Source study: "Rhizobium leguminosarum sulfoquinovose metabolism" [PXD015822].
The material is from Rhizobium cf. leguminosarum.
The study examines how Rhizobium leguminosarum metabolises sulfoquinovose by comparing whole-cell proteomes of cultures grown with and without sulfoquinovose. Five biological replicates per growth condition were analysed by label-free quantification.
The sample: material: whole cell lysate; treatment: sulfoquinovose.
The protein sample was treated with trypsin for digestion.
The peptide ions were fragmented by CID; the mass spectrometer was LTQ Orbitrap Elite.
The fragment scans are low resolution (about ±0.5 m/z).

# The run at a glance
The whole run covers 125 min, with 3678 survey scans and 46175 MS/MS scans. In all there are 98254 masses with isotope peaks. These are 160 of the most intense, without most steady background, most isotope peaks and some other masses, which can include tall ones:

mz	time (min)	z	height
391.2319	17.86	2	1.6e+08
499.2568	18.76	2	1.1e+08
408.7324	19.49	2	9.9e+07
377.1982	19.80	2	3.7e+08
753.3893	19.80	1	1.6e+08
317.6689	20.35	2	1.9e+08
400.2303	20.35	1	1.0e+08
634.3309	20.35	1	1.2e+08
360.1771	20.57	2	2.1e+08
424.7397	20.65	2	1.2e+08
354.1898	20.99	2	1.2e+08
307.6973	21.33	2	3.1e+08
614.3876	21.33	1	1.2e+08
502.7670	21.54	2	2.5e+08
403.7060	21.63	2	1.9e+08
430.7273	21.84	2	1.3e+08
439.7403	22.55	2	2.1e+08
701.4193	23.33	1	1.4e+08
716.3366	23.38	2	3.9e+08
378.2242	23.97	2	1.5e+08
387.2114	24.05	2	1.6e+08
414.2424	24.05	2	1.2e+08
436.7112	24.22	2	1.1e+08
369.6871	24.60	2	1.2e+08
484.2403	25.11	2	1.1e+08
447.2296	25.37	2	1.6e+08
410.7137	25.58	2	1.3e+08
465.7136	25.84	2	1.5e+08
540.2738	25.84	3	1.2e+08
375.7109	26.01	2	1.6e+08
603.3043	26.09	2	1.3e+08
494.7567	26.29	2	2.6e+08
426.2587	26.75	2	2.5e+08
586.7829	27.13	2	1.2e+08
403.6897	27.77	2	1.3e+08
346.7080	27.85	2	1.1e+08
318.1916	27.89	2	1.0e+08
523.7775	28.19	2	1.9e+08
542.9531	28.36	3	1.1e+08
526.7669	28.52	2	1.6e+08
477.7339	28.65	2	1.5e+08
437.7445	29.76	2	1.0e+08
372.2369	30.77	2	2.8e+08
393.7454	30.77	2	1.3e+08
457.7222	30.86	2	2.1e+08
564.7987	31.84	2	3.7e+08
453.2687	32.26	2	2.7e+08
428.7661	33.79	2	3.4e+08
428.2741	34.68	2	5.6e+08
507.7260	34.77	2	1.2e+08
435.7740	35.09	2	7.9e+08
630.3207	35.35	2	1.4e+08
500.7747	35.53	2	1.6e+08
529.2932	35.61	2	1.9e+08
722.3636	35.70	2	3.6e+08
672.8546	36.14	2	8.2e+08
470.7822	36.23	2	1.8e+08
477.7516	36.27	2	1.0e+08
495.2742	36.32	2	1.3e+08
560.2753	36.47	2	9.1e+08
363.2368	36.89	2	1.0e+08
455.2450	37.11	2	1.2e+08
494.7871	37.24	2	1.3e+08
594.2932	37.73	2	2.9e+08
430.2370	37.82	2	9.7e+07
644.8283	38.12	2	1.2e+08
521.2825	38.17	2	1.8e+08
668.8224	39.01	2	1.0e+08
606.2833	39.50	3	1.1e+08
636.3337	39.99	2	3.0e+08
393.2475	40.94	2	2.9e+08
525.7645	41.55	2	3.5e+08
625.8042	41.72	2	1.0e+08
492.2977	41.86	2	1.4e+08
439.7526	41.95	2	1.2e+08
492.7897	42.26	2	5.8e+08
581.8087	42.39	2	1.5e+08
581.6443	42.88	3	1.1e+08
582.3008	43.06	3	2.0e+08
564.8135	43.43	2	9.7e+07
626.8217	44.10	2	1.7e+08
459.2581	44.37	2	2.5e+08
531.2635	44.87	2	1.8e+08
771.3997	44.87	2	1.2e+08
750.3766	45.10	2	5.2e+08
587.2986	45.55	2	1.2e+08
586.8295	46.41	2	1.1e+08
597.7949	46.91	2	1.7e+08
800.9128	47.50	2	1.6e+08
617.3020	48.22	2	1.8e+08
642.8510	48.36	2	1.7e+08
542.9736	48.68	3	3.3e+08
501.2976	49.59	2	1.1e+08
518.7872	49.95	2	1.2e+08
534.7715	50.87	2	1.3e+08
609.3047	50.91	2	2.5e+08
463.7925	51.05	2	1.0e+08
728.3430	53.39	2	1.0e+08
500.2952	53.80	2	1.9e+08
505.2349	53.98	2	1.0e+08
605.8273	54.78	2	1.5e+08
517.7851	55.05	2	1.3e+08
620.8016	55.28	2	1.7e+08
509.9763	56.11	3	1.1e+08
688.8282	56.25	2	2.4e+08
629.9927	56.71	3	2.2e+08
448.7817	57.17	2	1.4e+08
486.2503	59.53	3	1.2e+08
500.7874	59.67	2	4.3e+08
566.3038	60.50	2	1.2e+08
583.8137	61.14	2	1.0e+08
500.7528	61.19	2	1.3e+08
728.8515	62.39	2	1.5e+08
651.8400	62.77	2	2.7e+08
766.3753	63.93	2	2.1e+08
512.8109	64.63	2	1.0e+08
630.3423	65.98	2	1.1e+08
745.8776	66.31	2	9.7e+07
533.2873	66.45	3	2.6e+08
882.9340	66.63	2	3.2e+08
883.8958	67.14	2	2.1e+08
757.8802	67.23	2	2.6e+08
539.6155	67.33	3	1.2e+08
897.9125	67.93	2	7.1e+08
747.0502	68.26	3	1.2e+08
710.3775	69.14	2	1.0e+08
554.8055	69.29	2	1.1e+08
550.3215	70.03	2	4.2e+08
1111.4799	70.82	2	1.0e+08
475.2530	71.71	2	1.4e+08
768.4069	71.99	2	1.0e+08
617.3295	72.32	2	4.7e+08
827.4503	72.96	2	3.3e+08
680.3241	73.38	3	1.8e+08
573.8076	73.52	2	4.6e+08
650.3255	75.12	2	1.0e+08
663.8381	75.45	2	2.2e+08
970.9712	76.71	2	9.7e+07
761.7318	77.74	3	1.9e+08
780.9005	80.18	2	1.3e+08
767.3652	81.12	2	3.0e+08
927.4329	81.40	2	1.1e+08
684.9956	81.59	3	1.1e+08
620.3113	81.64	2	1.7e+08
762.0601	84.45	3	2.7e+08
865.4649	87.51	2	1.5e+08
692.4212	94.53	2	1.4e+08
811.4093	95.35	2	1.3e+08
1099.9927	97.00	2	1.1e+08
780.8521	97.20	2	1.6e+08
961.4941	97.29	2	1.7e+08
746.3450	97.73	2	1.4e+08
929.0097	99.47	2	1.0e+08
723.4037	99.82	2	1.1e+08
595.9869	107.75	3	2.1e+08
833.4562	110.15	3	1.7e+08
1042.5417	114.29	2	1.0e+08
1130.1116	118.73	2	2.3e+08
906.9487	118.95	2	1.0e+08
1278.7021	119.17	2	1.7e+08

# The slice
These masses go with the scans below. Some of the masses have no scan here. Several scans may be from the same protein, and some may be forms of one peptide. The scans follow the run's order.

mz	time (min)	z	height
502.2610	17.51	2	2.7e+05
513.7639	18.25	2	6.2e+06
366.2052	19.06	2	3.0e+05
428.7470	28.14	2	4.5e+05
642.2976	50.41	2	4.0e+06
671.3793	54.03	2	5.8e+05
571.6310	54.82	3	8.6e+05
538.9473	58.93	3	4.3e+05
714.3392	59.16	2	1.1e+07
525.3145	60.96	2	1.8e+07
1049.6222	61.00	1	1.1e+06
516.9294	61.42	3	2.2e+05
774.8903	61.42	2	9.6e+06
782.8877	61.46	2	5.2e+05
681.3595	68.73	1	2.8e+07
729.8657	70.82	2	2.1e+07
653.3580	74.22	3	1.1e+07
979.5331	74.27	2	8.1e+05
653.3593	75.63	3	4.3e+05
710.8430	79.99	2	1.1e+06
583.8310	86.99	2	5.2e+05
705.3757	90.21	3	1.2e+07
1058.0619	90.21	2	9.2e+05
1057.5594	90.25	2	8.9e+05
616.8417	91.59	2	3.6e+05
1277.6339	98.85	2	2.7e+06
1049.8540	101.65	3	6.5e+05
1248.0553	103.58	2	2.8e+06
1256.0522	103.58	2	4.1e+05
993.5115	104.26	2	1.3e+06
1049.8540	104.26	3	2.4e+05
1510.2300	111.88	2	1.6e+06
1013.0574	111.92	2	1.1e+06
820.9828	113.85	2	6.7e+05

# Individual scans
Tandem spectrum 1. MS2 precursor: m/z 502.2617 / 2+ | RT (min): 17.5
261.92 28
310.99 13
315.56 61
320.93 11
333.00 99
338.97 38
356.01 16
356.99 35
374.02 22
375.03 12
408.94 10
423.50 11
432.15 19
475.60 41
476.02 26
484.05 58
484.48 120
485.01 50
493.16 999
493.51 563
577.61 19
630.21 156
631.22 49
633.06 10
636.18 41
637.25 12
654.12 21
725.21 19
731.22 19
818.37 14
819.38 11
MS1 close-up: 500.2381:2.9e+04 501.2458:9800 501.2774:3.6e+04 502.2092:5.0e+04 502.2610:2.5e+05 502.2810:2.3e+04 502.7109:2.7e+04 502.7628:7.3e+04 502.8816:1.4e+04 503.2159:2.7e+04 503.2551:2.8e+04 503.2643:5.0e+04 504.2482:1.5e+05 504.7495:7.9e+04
Match: QGSTPTVASR (secure)
Labelled peaks: y2 at 261.92, y6 2+ at 315.56, y3 at 333.00, b4-NH3 at 356.99, b4 at 374.02, precursor-H2O 2+ at 493.16, y6 at 630.21, y6 M+1 at 631.22, b7-NH3 at 654.12

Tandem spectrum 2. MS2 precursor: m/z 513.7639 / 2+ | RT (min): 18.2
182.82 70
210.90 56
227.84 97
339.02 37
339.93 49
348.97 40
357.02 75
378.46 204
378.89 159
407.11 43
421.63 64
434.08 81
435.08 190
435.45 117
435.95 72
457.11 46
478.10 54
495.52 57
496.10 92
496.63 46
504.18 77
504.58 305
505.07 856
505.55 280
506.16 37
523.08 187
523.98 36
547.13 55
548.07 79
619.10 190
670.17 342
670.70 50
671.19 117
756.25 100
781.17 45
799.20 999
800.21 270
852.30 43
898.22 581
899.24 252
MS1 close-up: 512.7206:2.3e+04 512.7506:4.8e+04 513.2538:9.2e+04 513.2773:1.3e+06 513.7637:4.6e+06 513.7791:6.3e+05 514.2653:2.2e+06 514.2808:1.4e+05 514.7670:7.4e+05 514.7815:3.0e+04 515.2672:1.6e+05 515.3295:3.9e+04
Match: unassigned

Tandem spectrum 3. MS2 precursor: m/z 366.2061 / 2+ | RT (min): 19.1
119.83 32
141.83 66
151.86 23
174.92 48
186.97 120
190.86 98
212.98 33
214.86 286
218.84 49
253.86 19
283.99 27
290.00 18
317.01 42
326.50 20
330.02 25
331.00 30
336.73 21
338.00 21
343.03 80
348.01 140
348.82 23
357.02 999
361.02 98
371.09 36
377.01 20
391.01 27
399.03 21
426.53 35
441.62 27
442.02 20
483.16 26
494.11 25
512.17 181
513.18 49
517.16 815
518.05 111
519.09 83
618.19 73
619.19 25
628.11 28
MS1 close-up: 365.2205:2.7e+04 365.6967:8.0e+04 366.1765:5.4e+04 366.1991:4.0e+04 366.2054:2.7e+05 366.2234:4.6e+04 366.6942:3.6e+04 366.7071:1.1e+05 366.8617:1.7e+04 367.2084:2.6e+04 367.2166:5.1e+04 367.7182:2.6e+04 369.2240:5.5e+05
Match: LTGVADR (secure)
Labelled peaks: y1 at 174.92, a2 at 186.97, b2 at 214.86, y2 at 290.00, y3-H2O at 343.03, precursor-H2O 2+ at 357.02, y3 at 361.02, b4 at 371.09, y5 at 517.16, y5 M+1 at 518.05, y6 at 618.19, y6 M+1 at 619.19

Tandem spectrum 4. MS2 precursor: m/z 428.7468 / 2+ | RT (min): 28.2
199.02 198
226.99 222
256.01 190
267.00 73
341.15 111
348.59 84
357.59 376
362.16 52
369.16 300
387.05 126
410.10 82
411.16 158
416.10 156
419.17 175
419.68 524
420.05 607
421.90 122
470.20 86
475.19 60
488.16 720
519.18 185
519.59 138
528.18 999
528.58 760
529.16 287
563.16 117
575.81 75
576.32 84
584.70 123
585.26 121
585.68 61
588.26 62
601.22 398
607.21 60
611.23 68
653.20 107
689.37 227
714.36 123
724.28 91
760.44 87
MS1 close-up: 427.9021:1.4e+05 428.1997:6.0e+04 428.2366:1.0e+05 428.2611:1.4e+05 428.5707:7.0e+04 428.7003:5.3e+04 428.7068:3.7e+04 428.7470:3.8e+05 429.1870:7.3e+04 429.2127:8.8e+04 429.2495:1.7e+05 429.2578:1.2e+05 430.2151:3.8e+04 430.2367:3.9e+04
Match: AALITPDR (probable)
Labelled peaks: b3 at 256.01, a4 at 341.15, y6 2+ at 357.59, b4 at 369.16, y3 at 387.05, precursor-H2O 2+ at 420.05, b5 at 470.20, y4 at 488.16, y5 at 601.22, y6 at 714.36

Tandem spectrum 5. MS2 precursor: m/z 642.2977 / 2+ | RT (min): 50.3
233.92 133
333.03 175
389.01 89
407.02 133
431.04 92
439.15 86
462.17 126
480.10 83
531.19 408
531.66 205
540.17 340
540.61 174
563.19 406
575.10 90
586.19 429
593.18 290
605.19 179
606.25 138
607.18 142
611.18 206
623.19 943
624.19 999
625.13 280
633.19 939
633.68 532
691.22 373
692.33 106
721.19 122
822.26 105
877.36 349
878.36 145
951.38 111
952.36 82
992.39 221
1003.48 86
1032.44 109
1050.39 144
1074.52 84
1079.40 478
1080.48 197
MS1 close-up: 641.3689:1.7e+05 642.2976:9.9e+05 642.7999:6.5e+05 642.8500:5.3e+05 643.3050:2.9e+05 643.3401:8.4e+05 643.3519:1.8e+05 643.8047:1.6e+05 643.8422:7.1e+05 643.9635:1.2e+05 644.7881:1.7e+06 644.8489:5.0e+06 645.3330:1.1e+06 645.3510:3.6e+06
Match: GFSDWQTEVSK (secure)
Labelled peaks: y2 at 233.92, y3 at 333.03, b4-H2O at 389.01, b4 at 407.02, y7 2+ at 439.15, y4 at 462.17, y9 2+ at 540.17, y5 at 563.19, b5-H2O at 575.10, b5 at 593.18, precursor-H2O 2+ at 633.19, y6 at 691.22, y6 M+1 at 692.33, b6 at 721.19, b7 at 822.26, y7 at 877.36, y7 M+1 at 878.36, b8 at 951.38, b8 M+1 at 952.36, y8 at 992.39, b9-H2O at 1032.44, b9 at 1050.39, y9 at 1079.40, y9 M+1 at 1080.48

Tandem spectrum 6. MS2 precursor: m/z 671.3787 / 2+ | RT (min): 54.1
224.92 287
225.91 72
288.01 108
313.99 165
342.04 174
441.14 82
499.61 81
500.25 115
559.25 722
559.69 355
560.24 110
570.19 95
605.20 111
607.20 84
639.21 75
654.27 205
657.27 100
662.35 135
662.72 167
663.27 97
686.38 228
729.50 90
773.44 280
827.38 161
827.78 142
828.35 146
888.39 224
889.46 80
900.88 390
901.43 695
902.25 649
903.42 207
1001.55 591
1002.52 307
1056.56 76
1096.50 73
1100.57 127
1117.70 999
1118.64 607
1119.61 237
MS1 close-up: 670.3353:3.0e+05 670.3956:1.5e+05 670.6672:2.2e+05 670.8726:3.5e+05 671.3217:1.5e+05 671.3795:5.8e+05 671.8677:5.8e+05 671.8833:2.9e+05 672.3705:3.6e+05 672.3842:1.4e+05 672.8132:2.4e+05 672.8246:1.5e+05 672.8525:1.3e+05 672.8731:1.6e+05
Match: not identified

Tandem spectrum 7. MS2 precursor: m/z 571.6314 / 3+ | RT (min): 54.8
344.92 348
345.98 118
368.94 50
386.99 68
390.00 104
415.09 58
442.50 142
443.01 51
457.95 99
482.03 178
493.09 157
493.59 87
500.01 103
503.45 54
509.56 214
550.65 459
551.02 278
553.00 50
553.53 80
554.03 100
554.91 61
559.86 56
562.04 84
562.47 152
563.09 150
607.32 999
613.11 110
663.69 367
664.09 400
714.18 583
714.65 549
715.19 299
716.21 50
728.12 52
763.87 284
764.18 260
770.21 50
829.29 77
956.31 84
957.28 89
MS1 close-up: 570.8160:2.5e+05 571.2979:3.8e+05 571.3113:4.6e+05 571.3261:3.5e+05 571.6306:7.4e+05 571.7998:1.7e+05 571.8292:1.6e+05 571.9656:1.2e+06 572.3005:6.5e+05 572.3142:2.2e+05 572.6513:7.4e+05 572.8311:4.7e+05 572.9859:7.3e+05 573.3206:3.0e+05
Match: ADVTLLDRPEADLER (secure)
Labelled peaks: b4 at 386.99, y7 2+ at 415.09, y8 2+ at 493.09, y9 2+ at 550.65, y10 2+ at 607.32, y11 2+ at 664.09, y12 2+ at 714.18, y13 2+ at 763.87, b14 2+ at 770.21, y7 at 829.29

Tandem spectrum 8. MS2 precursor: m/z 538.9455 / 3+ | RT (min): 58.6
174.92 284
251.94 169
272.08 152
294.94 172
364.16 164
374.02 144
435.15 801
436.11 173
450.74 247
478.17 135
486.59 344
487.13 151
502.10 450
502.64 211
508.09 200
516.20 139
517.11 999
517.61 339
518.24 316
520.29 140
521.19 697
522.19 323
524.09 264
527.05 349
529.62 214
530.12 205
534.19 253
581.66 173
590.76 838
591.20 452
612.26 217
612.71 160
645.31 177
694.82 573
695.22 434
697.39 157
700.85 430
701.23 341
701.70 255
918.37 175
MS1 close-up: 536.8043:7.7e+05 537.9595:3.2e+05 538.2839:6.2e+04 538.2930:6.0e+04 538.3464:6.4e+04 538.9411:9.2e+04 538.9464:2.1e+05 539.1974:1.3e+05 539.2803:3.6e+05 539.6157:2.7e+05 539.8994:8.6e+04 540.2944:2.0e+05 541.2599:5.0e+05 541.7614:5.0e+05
Match: RFVLEGTDYVYPR (probable)
Labelled peaks: y1 at 174.92, y2 at 272.08, y3 at 435.15, y3 M+1 at 436.11, b8-H2O 2+ at 450.74, b4 at 516.20, y4 at 534.19, b10-H2O 2+ at 581.66, b10 2+ at 590.76, b5 at 645.31, y5 at 697.39, b8 at 918.37

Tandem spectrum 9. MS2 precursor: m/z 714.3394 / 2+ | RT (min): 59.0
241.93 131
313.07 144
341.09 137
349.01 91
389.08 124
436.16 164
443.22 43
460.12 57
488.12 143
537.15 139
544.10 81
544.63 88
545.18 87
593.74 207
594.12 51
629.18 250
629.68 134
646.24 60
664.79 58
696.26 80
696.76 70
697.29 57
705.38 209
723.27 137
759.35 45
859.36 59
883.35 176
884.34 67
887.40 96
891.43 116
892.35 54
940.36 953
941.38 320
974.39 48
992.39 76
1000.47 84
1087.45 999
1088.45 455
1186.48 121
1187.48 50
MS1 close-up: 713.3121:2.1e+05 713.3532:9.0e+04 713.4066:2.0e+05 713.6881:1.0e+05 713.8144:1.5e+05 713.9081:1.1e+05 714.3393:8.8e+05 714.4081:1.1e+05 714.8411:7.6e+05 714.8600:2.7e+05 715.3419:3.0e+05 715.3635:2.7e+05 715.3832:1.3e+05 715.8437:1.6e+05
Match: VAAVFGC[+57.0215]WTSSSR (secure)
Labelled peaks: b3 at 241.93, a4 at 313.07, b4 at 341.09, y3 at 349.01, y4 at 436.16, a5 at 460.12, b5 at 488.12, y5 at 537.15, y9 2+ at 544.63, b6 at 545.18, y10 2+ at 593.74, y11 2+ at 629.18, y12 2+ at 664.79, y6 at 723.27, y7 at 883.35, y7 M+1 at 884.34, b8 at 891.43, b8 M+1 at 892.35, y8 at 940.36, y8 M+1 at 941.38, b9-H2O at 974.39, b9 at 992.39, y9 at 1087.45, y9 M+1 at 1088.45, y10 at 1186.48, y10 M+1 at 1187.48

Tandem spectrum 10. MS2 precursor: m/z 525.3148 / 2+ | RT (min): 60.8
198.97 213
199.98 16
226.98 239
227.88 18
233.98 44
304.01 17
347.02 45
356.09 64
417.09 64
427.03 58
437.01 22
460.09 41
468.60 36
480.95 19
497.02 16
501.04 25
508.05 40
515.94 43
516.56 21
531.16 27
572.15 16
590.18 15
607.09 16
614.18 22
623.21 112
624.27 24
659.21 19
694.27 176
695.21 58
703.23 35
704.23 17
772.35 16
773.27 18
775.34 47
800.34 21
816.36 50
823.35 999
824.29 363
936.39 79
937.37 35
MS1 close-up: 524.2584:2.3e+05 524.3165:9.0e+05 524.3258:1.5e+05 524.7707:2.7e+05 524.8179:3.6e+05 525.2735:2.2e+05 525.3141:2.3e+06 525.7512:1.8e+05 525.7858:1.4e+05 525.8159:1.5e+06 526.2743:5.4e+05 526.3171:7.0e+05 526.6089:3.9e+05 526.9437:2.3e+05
Match: ILEAYLISK (secure)
Labelled peaks: a2 at 198.97, b2 at 226.98, y2 at 233.98, y3 at 347.02, b3 at 356.09, b4 at 427.03, y8 2+ at 468.60, b5-H2O at 572.15, b5 at 590.18, y5 at 623.21, y5 M+1 at 624.27, y6 at 694.27, y6 M+1 at 695.21, b6 at 703.23, b6 M+1 at 704.23, b7 at 816.36, y7 at 823.35, y7 M+1 at 824.29, y8 at 936.39, y8 M+1 at 937.37

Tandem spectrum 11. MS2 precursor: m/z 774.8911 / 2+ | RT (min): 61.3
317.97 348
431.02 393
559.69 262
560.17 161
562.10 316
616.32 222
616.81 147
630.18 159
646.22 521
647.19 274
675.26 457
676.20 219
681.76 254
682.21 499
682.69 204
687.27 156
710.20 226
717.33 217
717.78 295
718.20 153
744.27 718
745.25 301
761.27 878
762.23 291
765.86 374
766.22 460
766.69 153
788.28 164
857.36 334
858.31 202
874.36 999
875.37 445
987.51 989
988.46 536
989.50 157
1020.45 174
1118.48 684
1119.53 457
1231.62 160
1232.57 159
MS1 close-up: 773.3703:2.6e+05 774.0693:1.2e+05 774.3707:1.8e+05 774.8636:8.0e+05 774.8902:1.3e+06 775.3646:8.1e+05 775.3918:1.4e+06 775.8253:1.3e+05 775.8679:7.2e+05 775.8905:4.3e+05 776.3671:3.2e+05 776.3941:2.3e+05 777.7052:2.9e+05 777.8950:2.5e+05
Match: DAMLMLIDEQNKK (secure)
Labelled peaks: b3 at 317.97, b4 at 431.02, y9 2+ at 559.69, b5 at 562.10, y10 2+ at 616.32, y5 at 646.22, y5 M+1 at 647.19, b6 at 675.26, b6 M+1 at 676.20, y11 2+ at 682.21, y12 2+ at 717.78, y6 at 761.27, y6 M+1 at 762.23, precursor-H2O 2+ at 765.86, b7 at 788.28, y7 at 874.36, y7 M+1 at 875.37, y8 at 987.51, y8 M+1 at 988.46, y9 at 1118.48, y9 M+1 at 1119.53, y10 at 1231.62

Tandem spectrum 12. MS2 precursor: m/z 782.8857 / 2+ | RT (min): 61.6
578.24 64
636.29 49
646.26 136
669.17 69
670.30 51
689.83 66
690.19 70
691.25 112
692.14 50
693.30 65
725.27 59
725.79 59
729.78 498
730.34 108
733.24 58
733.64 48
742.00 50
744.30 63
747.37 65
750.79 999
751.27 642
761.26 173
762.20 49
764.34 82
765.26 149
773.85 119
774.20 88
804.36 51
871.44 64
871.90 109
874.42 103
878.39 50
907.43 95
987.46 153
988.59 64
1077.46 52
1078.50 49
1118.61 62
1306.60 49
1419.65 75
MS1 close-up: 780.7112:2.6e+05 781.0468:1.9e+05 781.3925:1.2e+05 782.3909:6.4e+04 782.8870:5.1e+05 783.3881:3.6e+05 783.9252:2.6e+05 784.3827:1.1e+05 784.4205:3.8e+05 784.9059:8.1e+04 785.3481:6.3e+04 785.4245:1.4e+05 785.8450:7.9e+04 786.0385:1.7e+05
Against scan 11, this peptide measures about 15.99 Da heavier. Recurring here: scan 11's y5, y6, y7, y8 and y9. Moved by the same mass, divided by the ion's charge: scan 11's b5 to 578.24, b6 to 691.25, b7 to 804.36, y11 2+ to 689.83.
Match: DAM[+15.9949]LMLIDEQNKK (probable); else DAMLM[+15.9949]LIDEQNKK (outside chance)
Same sequence; the site is what is uncertain.
Labelled peaks for the leading candidate: b5 at 578.24, y5 at 646.26, y11 2+ at 689.83, b6 at 691.25, b6 M+1 at 692.14, y12 2+ at 725.27, y6-NH3 at 744.30, y6 at 761.26, y6 M+1 at 762.20, precursor-H2O 2+ at 773.85, b7 at 804.36, y7 at 874.42, y8 at 987.46, y8 M+1 at 988.59, y9 at 1118.61

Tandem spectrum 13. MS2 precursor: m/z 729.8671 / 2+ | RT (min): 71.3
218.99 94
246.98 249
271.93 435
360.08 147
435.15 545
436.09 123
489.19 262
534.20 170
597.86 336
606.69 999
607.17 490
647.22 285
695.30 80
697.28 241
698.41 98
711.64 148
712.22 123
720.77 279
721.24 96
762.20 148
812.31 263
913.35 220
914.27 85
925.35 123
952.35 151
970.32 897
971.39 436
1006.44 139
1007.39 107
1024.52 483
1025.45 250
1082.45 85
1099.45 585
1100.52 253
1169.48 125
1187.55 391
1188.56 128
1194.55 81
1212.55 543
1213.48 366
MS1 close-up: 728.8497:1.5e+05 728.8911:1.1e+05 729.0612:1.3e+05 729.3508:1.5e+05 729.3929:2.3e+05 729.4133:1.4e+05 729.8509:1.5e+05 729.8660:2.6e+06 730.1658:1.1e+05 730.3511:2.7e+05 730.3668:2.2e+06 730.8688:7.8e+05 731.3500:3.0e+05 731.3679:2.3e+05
Compared with scan 8, the neutral mass is about 156.10 Da lighter. Shared peaks include that scan's y2, y3, y4 and y5. Shifted by that mass: scan 8's b4 to 360.08 (b3 here), b5 to 489.19 (b4 here), b8 to 762.20 (b7 here).
Match: FVLEGTDYVYPR (secure)
Labelled peaks: a2 at 218.99, b2 at 246.98, y2 at 271.93, b3 at 360.08, y3 at 435.15, y3 M+1 at 436.09, b4 at 489.19, y4 at 534.20, y10-H2O 2+ at 597.86, y10 2+ at 606.69, b6 at 647.22, y5 at 697.28, y5 M+1 at 698.41, precursor-H2O 2+ at 720.77, b7 at 762.20, y6 at 812.31, y7 at 913.35, y7 M+1 at 914.27, b8 at 925.35, y8-H2O at 952.35, y8 at 970.32, y8 M+1 at 971.39, b9-H2O at 1006.44, b9-H2O M+1 at 1007.39, b9 at 1024.52, b9 M+1 at 1025.45, y9-NH3 at 1082.45, y9 at 1099.45, y9 M+1 at 1100.52, b10-H2O at 1169.48, b10 at 1187.55, b10 M+1 at 1188.56, y10-H2O at 1194.55, y10 at 1212.55, y10 M+1 at 1213.48

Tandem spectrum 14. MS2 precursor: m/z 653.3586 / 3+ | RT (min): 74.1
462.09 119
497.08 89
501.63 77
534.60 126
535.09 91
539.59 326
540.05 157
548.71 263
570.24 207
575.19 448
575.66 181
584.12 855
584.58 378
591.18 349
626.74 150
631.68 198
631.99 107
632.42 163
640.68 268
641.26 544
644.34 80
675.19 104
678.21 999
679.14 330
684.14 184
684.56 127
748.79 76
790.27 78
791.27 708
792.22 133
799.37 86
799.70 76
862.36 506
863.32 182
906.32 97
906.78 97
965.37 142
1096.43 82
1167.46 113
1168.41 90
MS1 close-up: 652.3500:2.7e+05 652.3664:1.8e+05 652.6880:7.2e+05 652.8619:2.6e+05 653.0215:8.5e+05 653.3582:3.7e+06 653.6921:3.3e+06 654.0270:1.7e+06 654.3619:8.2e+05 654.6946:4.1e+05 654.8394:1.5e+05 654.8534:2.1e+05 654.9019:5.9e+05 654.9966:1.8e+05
Match: VGILHSLSGTMAISETTLK (probable)
Labelled peaks: y4 at 462.09, y9 2+ at 497.08, b11 2+ at 548.71, b12-H2O 2+ at 575.19, b12 2+ at 584.12, y5 at 591.18, b13-H2O 2+ at 631.68, b13 2+ at 641.26, b14-H2O 2+ at 675.19, y6 at 678.21, y6 M+1 at 679.14, b14 2+ at 684.14, b15 2+ at 748.79, y7 at 791.27, y7 M+1 at 792.22, b16 2+ at 799.37, y8 at 862.36, y8 M+1 at 863.32, b18 2+ at 906.32, b10 at 965.37, b11 at 1096.43, b12 at 1167.46, b12 M+1 at 1168.41

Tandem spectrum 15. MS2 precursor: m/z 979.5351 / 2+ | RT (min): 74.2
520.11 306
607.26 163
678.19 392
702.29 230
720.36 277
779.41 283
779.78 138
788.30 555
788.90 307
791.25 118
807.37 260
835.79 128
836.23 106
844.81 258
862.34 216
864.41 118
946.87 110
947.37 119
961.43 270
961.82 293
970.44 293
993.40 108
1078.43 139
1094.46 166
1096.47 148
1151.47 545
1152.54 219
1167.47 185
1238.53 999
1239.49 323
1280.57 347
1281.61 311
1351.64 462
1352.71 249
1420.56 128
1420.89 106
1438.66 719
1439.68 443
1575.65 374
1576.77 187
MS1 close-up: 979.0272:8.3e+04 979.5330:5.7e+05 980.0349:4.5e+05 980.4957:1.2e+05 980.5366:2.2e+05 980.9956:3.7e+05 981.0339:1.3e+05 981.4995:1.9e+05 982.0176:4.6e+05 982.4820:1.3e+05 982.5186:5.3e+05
The same neutral mass as scan 14, in a different charge state and at about the same time. The peaks in common include scan 14's b11, b12, y6, y7 and y8.
Match: VGILHSLSGTMAISETTLK (secure)
Labelled peaks: b5 at 520.11, b6 at 607.26, y6 at 678.19, b7-H2O at 702.29, b7 at 720.36, a8 or y15-H2O 2+ at 779.41, y15 2+ at 788.30, y7 at 791.25, b8 at 807.37, y16-H2O 2+ at 835.79, y16 2+ at 844.81, y8 at 862.34, b9 at 864.41, b10-H2O at 947.37, precursor-H2O 2+ at 970.44, y9 at 993.40, b11-H2O at 1078.43, y10 at 1094.46, b11 at 1096.47, y11 at 1151.47, y11 M+1 at 1152.54, b12 at 1167.47, y12 at 1238.53, y12 M+1 at 1239.49, b13 at 1280.57, b13 M+1 at 1281.61, y13 at 1351.64, y13 M+1 at 1352.71, y14-H2O at 1420.56, y14 at 1438.66, y14 M+1 at 1439.68, y15 at 1575.65, y15 M+1 at 1576.77

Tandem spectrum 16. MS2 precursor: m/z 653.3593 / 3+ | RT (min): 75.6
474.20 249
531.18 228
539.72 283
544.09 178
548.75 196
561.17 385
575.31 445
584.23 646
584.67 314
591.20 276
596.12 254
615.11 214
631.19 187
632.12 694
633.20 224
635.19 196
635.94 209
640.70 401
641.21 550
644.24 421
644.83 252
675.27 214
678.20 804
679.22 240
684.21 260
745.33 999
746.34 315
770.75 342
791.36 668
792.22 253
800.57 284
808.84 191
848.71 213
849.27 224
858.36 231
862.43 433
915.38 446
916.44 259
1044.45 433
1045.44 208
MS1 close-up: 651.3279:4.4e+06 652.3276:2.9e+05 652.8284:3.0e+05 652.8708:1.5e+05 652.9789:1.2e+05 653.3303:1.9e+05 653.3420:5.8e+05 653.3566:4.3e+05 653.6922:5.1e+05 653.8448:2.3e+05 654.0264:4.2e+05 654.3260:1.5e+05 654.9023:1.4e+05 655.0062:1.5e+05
Same neutral mass as scan 15, in a different charge state. Shared peaks include scan 15's y6, y7 and y8.
Match: VGILHSLSGTMAISETTLK (uncertain)
Labelled peaks: b10-H2O 2+ at 474.20, b11 2+ at 548.75, b12 2+ at 584.23, y5 at 591.20, b13 2+ at 641.21, b14-H2O 2+ at 675.27, y6 at 678.20, y6 M+1 at 679.22, b14 2+ at 684.21, y7 at 791.36, y7 M+1 at 792.22, y8 at 862.43

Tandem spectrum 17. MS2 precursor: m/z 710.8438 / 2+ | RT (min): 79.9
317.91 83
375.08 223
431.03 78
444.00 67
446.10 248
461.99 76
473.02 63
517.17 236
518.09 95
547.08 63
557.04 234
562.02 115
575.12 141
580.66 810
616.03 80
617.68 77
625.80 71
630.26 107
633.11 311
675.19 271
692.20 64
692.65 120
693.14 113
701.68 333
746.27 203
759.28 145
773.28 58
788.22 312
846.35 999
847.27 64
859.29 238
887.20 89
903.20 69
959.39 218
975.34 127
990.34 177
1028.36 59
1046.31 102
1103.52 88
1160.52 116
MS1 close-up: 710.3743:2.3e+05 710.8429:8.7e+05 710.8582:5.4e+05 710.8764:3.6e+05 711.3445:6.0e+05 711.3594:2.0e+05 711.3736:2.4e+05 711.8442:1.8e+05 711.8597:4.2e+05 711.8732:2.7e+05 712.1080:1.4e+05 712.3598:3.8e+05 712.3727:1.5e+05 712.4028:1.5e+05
Relative to scan 11, this peptide measures about 128.09 Da lighter. Shared peaks include that scan's b3, b4, b5, b6 and b7. Shifted by that mass: scan 11's y5 to 518.09 (y4 here), y6 to 633.11 (y5 here), y7 to 746.27 (y6 here), y8 to 859.29 (y7 here), y9 to 990.34 (y8 here).
Match: DAMLMLIDEQNK (secure)
Labelled peaks: b3 at 317.91, b4 at 431.03, y4 at 518.09, b5 at 562.02, y5-NH3 at 616.03, y10 2+ at 617.68, y5 at 633.11, b6 at 675.19, precursor-H2O 2+ at 701.68, y6 at 746.27, b7 at 788.22, y7 at 859.29, b8 at 903.20, y8 at 990.34, y9 at 1103.52, b10 at 1160.52

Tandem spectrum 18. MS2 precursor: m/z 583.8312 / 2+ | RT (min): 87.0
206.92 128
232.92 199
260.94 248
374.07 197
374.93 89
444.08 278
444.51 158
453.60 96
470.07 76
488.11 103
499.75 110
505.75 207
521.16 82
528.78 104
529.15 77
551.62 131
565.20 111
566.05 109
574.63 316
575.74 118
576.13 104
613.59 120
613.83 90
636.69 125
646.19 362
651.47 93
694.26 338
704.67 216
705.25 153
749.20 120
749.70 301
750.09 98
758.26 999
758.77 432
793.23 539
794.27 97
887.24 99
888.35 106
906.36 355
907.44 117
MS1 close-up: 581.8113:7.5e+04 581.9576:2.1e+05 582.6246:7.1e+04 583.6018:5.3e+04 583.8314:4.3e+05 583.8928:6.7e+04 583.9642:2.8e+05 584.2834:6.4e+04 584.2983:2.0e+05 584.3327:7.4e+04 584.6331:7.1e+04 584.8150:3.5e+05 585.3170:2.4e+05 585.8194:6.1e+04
Match: LFIFGTLEAR (secure)
Labelled peaks: b2 at 260.94, b3 at 374.07, y8 2+ at 453.60, y4-H2O at 470.07, y4 at 488.11, b4 at 521.16, precursor-H2O 2+ at 574.63, y6 at 646.19, y7 at 793.23, y7 M+1 at 794.27, y8-H2O at 888.35, y8 at 906.36, y8 M+1 at 907.44

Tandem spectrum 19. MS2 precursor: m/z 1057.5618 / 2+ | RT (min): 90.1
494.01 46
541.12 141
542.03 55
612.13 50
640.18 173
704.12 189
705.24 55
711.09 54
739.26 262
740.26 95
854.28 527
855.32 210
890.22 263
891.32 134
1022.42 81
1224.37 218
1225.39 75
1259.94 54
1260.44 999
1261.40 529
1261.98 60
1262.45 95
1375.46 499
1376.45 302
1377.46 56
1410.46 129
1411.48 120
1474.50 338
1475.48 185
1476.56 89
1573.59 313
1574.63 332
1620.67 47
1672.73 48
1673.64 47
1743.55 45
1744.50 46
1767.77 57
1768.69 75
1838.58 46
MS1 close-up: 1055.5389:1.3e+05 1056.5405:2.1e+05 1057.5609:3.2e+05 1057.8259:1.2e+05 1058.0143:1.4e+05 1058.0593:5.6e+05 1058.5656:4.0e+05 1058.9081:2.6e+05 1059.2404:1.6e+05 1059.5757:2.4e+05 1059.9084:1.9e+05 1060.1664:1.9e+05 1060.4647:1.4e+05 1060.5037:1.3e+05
Match: KLEAVVVDPASDWPLFAEK (secure)
Labelled peaks: y4 at 494.01, b5 at 541.12, b5 M+1 at 542.03, a6 at 612.13, b6 at 640.18, y6 at 704.12, y6 M+1 at 705.24, b7 at 739.26, b7 M+1 at 740.26, b8 at 854.28, b8 M+1 at 855.32, y7 at 890.22, y7 M+1 at 891.32, b10 at 1022.42, b12 at 1224.37, b12 M+1 at 1225.39, y11 at 1260.44, y11 M+1 at 1261.40, y12 at 1375.46, y12 M+1 at 1376.45, b13 at 1410.46, b13 M+1 at 1411.48, y13 at 1474.50, y13 M+1 at 1475.48, y14 at 1573.59, y14 M+1 at 1574.63, b15 at 1620.67, y15 at 1672.73, y15 M+1 at 1673.64, y16 at 1743.55, y16 M+1 at 1744.50, b16 at 1767.77, b16 M+1 at 1768.69

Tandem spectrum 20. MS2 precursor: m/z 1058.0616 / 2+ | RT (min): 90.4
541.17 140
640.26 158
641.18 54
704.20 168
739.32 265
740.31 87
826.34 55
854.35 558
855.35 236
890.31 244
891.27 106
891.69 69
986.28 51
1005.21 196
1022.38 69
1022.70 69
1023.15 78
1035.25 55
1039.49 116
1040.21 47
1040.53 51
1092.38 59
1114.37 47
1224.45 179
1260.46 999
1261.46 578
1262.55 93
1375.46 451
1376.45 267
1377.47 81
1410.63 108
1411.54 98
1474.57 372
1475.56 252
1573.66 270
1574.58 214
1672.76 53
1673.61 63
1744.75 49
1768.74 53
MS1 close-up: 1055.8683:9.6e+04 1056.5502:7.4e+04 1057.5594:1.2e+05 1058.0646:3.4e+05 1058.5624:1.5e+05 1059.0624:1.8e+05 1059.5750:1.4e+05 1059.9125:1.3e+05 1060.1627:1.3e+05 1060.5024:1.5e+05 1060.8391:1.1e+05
Match: KLEAVVVDPASDWPLFAEK via the M+1 peak (secure)
Labelled peaks: b5 at 541.17, b6 at 640.26, b6 M+1 at 641.18, y6 at 704.20, b7 at 739.32, b7 M+1 at 740.31, a8 at 826.34, b8 at 854.35, b8 M+1 at 855.35, y7 at 890.31, y7 M+1 at 891.27, y8 at 1005.21, b10 at 1022.38, b12 at 1224.45, y11 at 1260.46, y11 M+1 at 1261.46, y12 at 1375.46, y12 M+1 at 1376.45, b13 at 1410.63, b13 M+1 at 1411.54, y13 at 1474.57, y13 M+1 at 1475.56, y14 at 1573.66, y14 M+1 at 1574.58, y15 at 1672.76, y15 M+1 at 1673.61

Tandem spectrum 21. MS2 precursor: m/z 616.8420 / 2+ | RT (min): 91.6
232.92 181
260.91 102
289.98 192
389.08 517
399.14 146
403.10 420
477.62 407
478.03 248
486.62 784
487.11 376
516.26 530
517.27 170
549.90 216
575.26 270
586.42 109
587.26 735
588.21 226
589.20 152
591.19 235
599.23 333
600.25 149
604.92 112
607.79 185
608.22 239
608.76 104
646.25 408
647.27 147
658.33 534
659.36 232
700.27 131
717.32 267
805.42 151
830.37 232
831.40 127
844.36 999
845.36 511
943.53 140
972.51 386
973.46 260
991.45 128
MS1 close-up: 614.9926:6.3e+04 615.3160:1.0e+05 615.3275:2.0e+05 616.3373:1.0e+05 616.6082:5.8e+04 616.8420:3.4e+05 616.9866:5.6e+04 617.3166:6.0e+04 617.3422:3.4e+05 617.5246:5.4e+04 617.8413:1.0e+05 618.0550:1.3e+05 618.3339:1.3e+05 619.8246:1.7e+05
Match: FLQWAALIDR (secure)
Labelled peaks: y2 at 289.98, b3 at 389.08, y3 at 403.10, y8 2+ at 486.62, y4 at 516.26, y4 M+1 at 517.27, b4 at 575.26, y5 at 587.26, y5 M+1 at 588.21, precursor-H2O 2+ at 607.79, b5 at 646.25, b5 M+1 at 647.27, y6 at 658.33, y6 M+1 at 659.36, b6-NH3 at 700.27, b6 at 717.32, b7 at 830.37, b7 M+1 at 831.40, y7 at 844.36, y7 M+1 at 845.36, b8 at 943.53, y8 at 972.51, y8 M+1 at 973.46

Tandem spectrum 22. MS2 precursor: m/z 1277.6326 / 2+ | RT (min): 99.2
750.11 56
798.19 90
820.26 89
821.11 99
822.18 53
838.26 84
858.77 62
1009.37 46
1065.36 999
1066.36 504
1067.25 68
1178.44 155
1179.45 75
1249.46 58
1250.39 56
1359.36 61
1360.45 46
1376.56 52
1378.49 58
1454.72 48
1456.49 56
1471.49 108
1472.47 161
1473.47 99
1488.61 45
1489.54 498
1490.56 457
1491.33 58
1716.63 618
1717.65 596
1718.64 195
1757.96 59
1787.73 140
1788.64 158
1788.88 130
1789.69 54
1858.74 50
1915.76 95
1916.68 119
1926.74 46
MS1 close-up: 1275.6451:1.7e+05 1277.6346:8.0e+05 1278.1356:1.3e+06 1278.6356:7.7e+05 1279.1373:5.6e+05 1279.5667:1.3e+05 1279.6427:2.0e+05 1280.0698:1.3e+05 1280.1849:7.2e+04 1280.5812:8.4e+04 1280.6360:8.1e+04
Match: NIFYTGAAPNQQAIPAVDYLMEK (probable)
Labelled peaks: b7-NH3 at 750.11, y6 at 798.19, b8-H2O at 820.26, b8-NH3 at 821.11, b8-NH3 M+1 at 822.18, b8 at 838.26, y15 2+ at 858.77, y19 2+ at 1009.37, y9 at 1065.36, y9 M+1 at 1066.36, y10 at 1178.44, y10 M+1 at 1179.45, y11 at 1249.46, y11 M+1 at 1250.39, b13 at 1376.56, b14-H2O at 1471.49, b14-NH3 at 1472.47, b14-NH3 M+1 at 1473.47, y13-NH3 at 1488.61, b14 at 1489.54, b14 M+1 at 1490.56, y15 at 1716.63, y15 M+1 at 1717.65, y16 at 1787.73, y16 M+1 at 1788.64, y17 at 1858.74, y18 at 1915.76, y18 M+1 at 1916.68

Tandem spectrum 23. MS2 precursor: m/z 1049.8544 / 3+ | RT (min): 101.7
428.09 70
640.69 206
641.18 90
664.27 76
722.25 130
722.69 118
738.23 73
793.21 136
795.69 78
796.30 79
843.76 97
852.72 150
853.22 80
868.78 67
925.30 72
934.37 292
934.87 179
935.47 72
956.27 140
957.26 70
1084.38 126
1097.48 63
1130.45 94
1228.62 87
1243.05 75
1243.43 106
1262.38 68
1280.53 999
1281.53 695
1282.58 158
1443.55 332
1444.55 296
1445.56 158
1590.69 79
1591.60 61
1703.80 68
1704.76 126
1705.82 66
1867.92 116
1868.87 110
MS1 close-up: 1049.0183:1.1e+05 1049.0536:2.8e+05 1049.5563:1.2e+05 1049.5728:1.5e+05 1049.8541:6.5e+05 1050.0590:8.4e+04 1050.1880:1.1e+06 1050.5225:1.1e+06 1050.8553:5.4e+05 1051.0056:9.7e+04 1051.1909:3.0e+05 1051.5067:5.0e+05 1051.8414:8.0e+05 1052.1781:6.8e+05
Match: KSVLPVFEETNSILFYPVQYEGEESSR (probable)
Labelled peaks: b4 at 428.09, y11 2+ at 640.69, y6 at 664.27, y12 2+ at 722.25, y7 at 793.21, y13 2+ at 796.30, b15 2+ at 853.22, b16-H2O 2+ at 925.30, b16 2+ at 934.37, y8 at 956.27, y8 M+1 at 957.26, y9 at 1084.38, b10 at 1130.45, b21 2+ at 1243.05, y11 at 1280.53, y11 M+1 at 1281.53, y12 at 1443.55, y12 M+1 at 1444.55, y13 at 1590.69, y13 M+1 at 1591.60, y14 at 1703.80, b15 at 1704.76, b15 M+1 at 1705.82, b16 at 1867.92, b16 M+1 at 1868.87

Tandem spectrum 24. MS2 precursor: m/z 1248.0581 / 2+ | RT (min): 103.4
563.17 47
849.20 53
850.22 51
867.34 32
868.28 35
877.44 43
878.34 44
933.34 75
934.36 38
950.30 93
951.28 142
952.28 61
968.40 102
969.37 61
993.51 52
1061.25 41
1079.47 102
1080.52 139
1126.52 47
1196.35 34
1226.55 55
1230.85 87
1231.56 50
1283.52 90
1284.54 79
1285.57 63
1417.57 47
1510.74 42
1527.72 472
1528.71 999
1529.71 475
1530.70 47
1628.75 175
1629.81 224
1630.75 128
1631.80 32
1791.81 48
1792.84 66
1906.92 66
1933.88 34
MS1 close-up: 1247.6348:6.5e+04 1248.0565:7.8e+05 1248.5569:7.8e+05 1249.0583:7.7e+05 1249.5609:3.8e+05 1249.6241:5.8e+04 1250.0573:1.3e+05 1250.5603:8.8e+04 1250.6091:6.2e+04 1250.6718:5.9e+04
Against scan 5, the neutral mass is about 1211.52 Da heavier. The peaks in common include that scan's y5, y7 and y9.
Match: EDIMTNYTPFGFSDWQTEVSK (probable)
Labelled peaks: y5 at 563.17, b7-H2O at 849.20, b7 at 867.34, y7 at 877.44, b8-H2O at 950.30, b8-NH3 at 951.28, b8-NH3 M+1 at 952.28, b8 at 968.40, b8 M+1 at 969.37, y9 at 1079.47, y19 2+ at 1126.52, y10 at 1226.55, y11 at 1283.52, y11 M+1 at 1284.54, y13-NH3 at 1510.74, y13 at 1527.72, y14 at 1628.75, y15 at 1791.81, y15 M+1 at 1792.84

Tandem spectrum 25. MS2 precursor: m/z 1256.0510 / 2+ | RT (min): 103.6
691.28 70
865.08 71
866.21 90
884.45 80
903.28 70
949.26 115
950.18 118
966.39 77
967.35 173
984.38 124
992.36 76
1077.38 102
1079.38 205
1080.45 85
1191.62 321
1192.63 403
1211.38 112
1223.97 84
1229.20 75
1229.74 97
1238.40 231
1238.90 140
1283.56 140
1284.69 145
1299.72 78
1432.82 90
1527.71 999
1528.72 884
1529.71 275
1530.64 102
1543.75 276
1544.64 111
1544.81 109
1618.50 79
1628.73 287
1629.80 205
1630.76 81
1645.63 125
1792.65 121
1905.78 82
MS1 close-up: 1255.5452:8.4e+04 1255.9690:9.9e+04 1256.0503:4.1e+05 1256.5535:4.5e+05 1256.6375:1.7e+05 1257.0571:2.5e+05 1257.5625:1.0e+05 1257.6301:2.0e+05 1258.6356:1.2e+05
Compared with scan 24, the neutral mass is about 15.99 Da heavier. The peaks in common include that scan's y9, y11, y13 and y14. Moved by the same mass: that scan's b8 to 984.38.
Match: EDIM[+15.9949]TNYTPFGFSDWQTEVSK (probable)
Labelled peaks: y6 at 691.28, b7-NH3 at 866.21, b8-H2O at 966.39, b8-NH3 at 967.35, b8 at 984.38, y8 at 992.36, y18 2+ at 1077.38, y9 at 1079.38, y9 M+1 at 1080.45, y20 2+ at 1191.62, b10-NH3 at 1211.38, y11 at 1283.56, y13 at 1527.71, y13 M+1 at 1528.72, y14 at 1628.73, y14 M+1 at 1629.80, y16 at 1905.78

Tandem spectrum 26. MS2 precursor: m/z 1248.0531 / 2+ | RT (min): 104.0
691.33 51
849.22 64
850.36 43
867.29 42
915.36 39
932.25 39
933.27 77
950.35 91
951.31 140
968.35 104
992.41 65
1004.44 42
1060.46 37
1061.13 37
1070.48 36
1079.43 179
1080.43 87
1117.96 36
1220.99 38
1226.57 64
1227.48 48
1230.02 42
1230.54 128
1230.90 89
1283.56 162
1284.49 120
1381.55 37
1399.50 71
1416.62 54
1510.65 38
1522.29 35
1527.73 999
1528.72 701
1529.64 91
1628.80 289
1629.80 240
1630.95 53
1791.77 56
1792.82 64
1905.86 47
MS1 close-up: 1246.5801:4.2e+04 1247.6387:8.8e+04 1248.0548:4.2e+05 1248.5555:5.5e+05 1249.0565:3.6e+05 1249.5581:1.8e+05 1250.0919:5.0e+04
Same precursor as scan 24. Shared peaks include that scan's b7, b8, y9, y10, y11, y13, y14 and y15.
Match: EDIMTNYTPFGFSDWQTEVSK (secure)
Labelled peaks: y6 at 691.33, b7-H2O at 849.22, b7 at 867.29, b8-H2O at 950.35, b8-NH3 at 951.31, b8 at 968.35, y8 at 992.41, y17 2+ at 1004.44, y18-H2O 2+ at 1060.46, y9 at 1079.43, y9 M+1 at 1080.43, y10 at 1226.57, y10 M+1 at 1227.48, y11 at 1283.56, y11 M+1 at 1284.49, b12-NH3 at 1399.50, b12 at 1416.62, y13-NH3 at 1510.65, y13 at 1527.73, y13 M+1 at 1528.72, y14 at 1628.80, y14 M+1 at 1629.80, y15 at 1791.77, y15 M+1 at 1792.82, y16 at 1905.86

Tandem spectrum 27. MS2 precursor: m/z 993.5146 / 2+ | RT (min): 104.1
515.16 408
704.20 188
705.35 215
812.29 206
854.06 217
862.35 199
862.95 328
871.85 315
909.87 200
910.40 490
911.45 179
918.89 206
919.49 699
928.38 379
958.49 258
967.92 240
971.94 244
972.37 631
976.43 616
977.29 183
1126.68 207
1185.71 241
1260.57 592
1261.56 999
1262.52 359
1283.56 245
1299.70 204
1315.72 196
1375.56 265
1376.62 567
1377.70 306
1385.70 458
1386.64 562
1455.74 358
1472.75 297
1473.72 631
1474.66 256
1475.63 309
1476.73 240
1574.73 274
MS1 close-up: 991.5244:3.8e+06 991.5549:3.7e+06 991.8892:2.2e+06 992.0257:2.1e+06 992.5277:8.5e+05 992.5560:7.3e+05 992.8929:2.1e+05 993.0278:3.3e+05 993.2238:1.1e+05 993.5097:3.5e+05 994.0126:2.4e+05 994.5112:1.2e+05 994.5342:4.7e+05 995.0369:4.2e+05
Relative to scan 19, the neutral mass is about 128.09 Da lighter. Recurring here: scan 19's y6, y11 and y12.
Match: LEAVVVDPASDWPLFAEK (uncertain)
Labelled peaks: y6 at 704.20, y11 at 1260.57, y12 at 1375.56

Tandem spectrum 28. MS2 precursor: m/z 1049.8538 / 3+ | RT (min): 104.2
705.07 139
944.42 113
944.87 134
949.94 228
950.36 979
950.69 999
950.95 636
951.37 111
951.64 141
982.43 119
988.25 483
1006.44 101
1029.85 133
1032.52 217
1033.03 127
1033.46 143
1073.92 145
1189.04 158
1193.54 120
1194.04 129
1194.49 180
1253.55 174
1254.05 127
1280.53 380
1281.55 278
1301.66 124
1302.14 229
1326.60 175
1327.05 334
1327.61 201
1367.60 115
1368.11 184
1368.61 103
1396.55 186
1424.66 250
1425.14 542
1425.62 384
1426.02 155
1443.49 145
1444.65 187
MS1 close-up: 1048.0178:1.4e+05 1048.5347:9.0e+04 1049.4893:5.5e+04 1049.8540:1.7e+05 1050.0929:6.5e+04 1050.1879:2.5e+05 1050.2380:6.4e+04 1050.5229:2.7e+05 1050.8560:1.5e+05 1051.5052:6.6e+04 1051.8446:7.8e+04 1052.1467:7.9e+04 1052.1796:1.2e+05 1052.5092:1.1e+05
Match: KSVLPVFEETNSILFYPVQYEGEESSR (uncertain)
Labelled peaks: b18 2+ at 1032.52, y20 2+ at 1189.04, y11 at 1280.53, y11 M+1 at 1281.55, b23-H2O 2+ at 1326.60, y12 at 1443.49, b13 at 1444.65

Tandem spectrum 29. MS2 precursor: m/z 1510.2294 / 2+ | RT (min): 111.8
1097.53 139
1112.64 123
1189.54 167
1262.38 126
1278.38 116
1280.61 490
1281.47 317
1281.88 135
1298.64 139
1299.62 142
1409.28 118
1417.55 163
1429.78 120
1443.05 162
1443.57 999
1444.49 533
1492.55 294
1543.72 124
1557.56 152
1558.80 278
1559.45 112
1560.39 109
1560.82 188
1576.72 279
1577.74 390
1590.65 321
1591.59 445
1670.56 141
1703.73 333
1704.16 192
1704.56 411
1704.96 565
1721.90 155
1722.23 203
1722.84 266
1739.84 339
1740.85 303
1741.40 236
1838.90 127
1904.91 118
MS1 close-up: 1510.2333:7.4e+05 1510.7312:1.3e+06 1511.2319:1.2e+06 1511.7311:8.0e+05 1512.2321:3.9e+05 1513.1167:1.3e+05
Against scan 23, this peptide measures about 128.10 Da lighter. The peaks in common include that scan's y11, y12, y13 and y14. Shifted by that mass: scan 23's b15 to 1576.72 (b14 here), b16 to 1739.84 (b15 here).
Match: SVLPVFEETNSILFYPVQYEGEESSR (probable)
Labelled peaks: y20 2+ at 1189.54, y11 at 1280.61, y11 M+1 at 1281.47, b12-H2O at 1298.64, b12-NH3 at 1299.62, b13 at 1429.78, y12 at 1443.57, y12 M+1 at 1444.49, b14-H2O at 1558.80, b14 at 1576.72, y13 at 1590.65, y14 at 1703.73, b15-H2O at 1721.90, b15-NH3 at 1722.84, b15 at 1739.84, b15 M+1 at 1740.85

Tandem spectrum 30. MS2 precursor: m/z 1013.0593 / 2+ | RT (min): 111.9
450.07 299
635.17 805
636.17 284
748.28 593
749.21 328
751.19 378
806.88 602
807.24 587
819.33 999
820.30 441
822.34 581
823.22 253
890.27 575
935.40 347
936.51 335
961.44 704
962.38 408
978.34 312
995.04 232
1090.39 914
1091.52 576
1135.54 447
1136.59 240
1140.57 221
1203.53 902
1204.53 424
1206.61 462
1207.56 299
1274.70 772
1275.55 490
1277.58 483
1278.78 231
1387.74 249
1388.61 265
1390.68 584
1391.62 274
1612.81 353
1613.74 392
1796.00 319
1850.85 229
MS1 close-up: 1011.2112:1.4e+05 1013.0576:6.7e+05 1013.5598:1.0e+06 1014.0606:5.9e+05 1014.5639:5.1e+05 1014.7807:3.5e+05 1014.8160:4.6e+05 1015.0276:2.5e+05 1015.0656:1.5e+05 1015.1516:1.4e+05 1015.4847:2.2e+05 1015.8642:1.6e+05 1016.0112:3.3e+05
Match: ALLDPQLALEAAALNAGAFR (secure)
Labelled peaks: y4 at 450.07, y6 at 635.17, y6 M+1 at 636.17, y7 at 748.28, y7 M+1 at 749.21, b7 at 751.19, y16 2+ at 806.88, y8 at 819.33, y8 M+1 at 820.30, b8 at 822.34, b8 M+1 at 823.22, y9 at 890.27, b9 at 935.40, y10 at 961.44, y10 M+1 at 962.38, y11 at 1090.39, y11 M+1 at 1091.52, b11 at 1135.54, b11 M+1 at 1136.59, y12 at 1203.53, y12 M+1 at 1204.53, b12 at 1206.61, b12 M+1 at 1207.56, y13 at 1274.70, y13 M+1 at 1275.55, b13 at 1277.58, b13 M+1 at 1278.78, y14 at 1387.74, y14 M+1 at 1388.61, b14 at 1390.68, b14 M+1 at 1391.62, y16 at 1612.81, y16 M+1 at 1613.74, b19 at 1850.85

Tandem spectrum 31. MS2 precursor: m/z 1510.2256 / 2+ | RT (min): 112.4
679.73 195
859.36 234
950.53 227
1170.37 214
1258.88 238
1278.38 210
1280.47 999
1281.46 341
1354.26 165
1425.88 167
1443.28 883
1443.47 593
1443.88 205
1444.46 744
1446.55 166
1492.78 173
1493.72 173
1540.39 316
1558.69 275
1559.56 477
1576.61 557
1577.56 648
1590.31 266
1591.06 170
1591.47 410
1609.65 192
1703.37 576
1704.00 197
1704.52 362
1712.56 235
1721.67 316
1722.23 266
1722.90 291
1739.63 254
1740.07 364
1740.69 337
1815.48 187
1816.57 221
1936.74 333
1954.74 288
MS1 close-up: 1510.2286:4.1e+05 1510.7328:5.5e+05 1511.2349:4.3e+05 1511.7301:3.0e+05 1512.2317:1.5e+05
Same precursor as scan 29. Recurring here: scan 29's b14, b15, y11, y12, y13 and y14.
Match: SVLPVFEETNSILFYPVQYEGEESSR (uncertain)
Labelled peaks: y11 at 1280.47, y11 M+1 at 1281.46, y12 at 1443.28, b14-H2O at 1558.69, b14-NH3 at 1559.56, b14 at 1576.61, b14 M+1 at 1577.56, y13 at 1590.31, y14 at 1703.37, b15-H2O at 1721.67, b15 at 1739.63

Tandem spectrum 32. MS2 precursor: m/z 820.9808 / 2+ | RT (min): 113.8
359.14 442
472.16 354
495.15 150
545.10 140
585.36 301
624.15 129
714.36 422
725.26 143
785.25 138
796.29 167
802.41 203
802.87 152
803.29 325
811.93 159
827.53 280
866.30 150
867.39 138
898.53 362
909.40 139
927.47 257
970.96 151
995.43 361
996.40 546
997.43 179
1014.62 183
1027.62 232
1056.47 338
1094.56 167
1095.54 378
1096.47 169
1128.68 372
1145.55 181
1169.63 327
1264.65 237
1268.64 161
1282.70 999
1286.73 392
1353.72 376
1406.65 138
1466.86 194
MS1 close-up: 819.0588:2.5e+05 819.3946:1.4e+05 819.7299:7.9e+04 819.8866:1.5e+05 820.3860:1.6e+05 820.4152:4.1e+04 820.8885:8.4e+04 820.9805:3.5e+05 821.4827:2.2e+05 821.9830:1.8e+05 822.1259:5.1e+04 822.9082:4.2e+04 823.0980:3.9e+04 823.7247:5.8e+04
Match: GALISATEALELLALR (secure)
Labelled peaks: y3 at 359.14, y4 at 472.16, b6-H2O at 495.15, y5 at 585.36, y6 at 714.36, b8-H2O at 725.26, b9-H2O at 796.29, precursor-H2O 2+ at 811.93, y7 at 827.53, y8 at 898.53, b10-H2O at 909.40, b10 at 927.47, y9 at 1027.62, b11 at 1056.47, y10 at 1128.68, b12 at 1169.63, b13-H2O at 1264.65, y12-H2O at 1268.64, b13 at 1282.70, y12 at 1286.73, b14 at 1353.72, b15 at 1466.86

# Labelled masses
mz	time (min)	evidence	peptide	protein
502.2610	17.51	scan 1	QGSTPTVASR	addB
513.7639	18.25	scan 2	unknown	-
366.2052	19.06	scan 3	LTGVADR	addB
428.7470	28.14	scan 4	AALITPDR	addB
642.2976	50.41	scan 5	GFSDWQTEVSK	Urea ABC transporter substrate-binding protein (A0A154II60)
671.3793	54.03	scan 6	unknown	-
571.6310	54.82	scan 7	ADVTLLDRPEADLER	addB
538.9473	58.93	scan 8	RFVLEGTDYVYPR	Urea ABC transporter substrate-binding protein (A0A154II60)
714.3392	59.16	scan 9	VAAVFGC[+57.0215]WTSSSR	Urea ABC transporter substrate-binding protein (A0A154II60)
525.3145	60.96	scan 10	ILEAYLISK	Urea ABC transporter substrate-binding protein (A0A154II60)
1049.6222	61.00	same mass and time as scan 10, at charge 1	ILEAYLISK	Urea ABC transporter substrate-binding protein (A0A154II60)
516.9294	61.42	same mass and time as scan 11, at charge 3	DAMLMLIDEQNKK	Urea ABC transporter substrate-binding protein (A0A154II60)
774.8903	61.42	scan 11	DAMLMLIDEQNKK	Urea ABC transporter substrate-binding protein (A0A154II60)
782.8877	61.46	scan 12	DAM[+15.9949]LMLIDEQNKK (site uncertain)	Urea ABC transporter substrate-binding protein (A0A154II60)
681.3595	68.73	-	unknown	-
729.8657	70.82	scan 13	FVLEGTDYVYPR	Urea ABC transporter substrate-binding protein (A0A154II60)
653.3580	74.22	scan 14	VGILHSLSGTMAISETTLK	Urea ABC transporter substrate-binding protein (A0A154II60)
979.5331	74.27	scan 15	VGILHSLSGTMAISETTLK	Urea ABC transporter substrate-binding protein (A0A154II60)
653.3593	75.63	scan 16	VGILHSLSGTMAISETTLK (uncertain)	Urea ABC transporter substrate-binding protein (A0A154II60), if the peptide is right
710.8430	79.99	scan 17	DAMLMLIDEQNK	Urea ABC transporter substrate-binding protein (A0A154II60)
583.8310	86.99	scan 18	LFIFGTLEAR	addB
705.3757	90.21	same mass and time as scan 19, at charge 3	KLEAVVVDPASDWPLFAEK	Urea ABC transporter substrate-binding protein (A0A154II60)
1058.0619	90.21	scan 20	KLEAVVVDPASDWPLFAEK via the M+1 peak	Urea ABC transporter substrate-binding protein (A0A154II60)
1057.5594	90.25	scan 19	KLEAVVVDPASDWPLFAEK	Urea ABC transporter substrate-binding protein (A0A154II60)
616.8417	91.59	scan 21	FLQWAALIDR	addB
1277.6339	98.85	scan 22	NIFYTGAAPNQQAIPAVDYLMEK	Urea ABC transporter substrate-binding protein (A0A154II60)
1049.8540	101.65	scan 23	KSVLPVFEETNSILFYPVQYEGEESSR	Urea ABC transporter substrate-binding protein (A0A154II60)
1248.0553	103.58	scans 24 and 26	EDIMTNYTPFGFSDWQTEVSK	Urea ABC transporter substrate-binding protein (A0A154II60)
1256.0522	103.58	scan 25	EDIM[+15.9949]TNYTPFGFSDWQTEVSK	Urea ABC transporter substrate-binding protein (A0A154II60)
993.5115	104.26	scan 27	LEAVVVDPASDWPLFAEK (uncertain)	Urea ABC transporter substrate-binding protein (A0A154II60), if the peptide is right
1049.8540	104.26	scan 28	KSVLPVFEETNSILFYPVQYEGEESSR (uncertain)	Urea ABC transporter substrate-binding protein (A0A154II60), if the peptide is right
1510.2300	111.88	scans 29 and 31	SVLPVFEETNSILFYPVQYEGEESSR	Urea ABC transporter substrate-binding protein (A0A154II60)
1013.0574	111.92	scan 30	ALLDPQLALEAAALNAGAFR	a variant or close relative of addB
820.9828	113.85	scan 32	GALISATEALELLALR	addB

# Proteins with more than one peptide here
- Scans 1, 3, 4, 7, 18, 21, 30 and 32: 8 peptides of Double-strand break repair protein AddB (addB, A0A8G2MU65, Rhizobium leguminosarum) or of its close relatives.
- Scans 5, 8, 9, 10, 11, 12, 13, 14, 15, 17, 19, 20, 22, 23, 24, 25, 26 and 29: 13 peptides of Urea ABC transporter substrate-binding protein (A4A59_02600, A0A154II60, Rhizobium leguminosarum). These scans cover residues 34-65, 72-90, 100-162, 167-179, 184-192 and 197-217 of its 430 residues. Scans 16, 27, 28 and 31 may belong here too.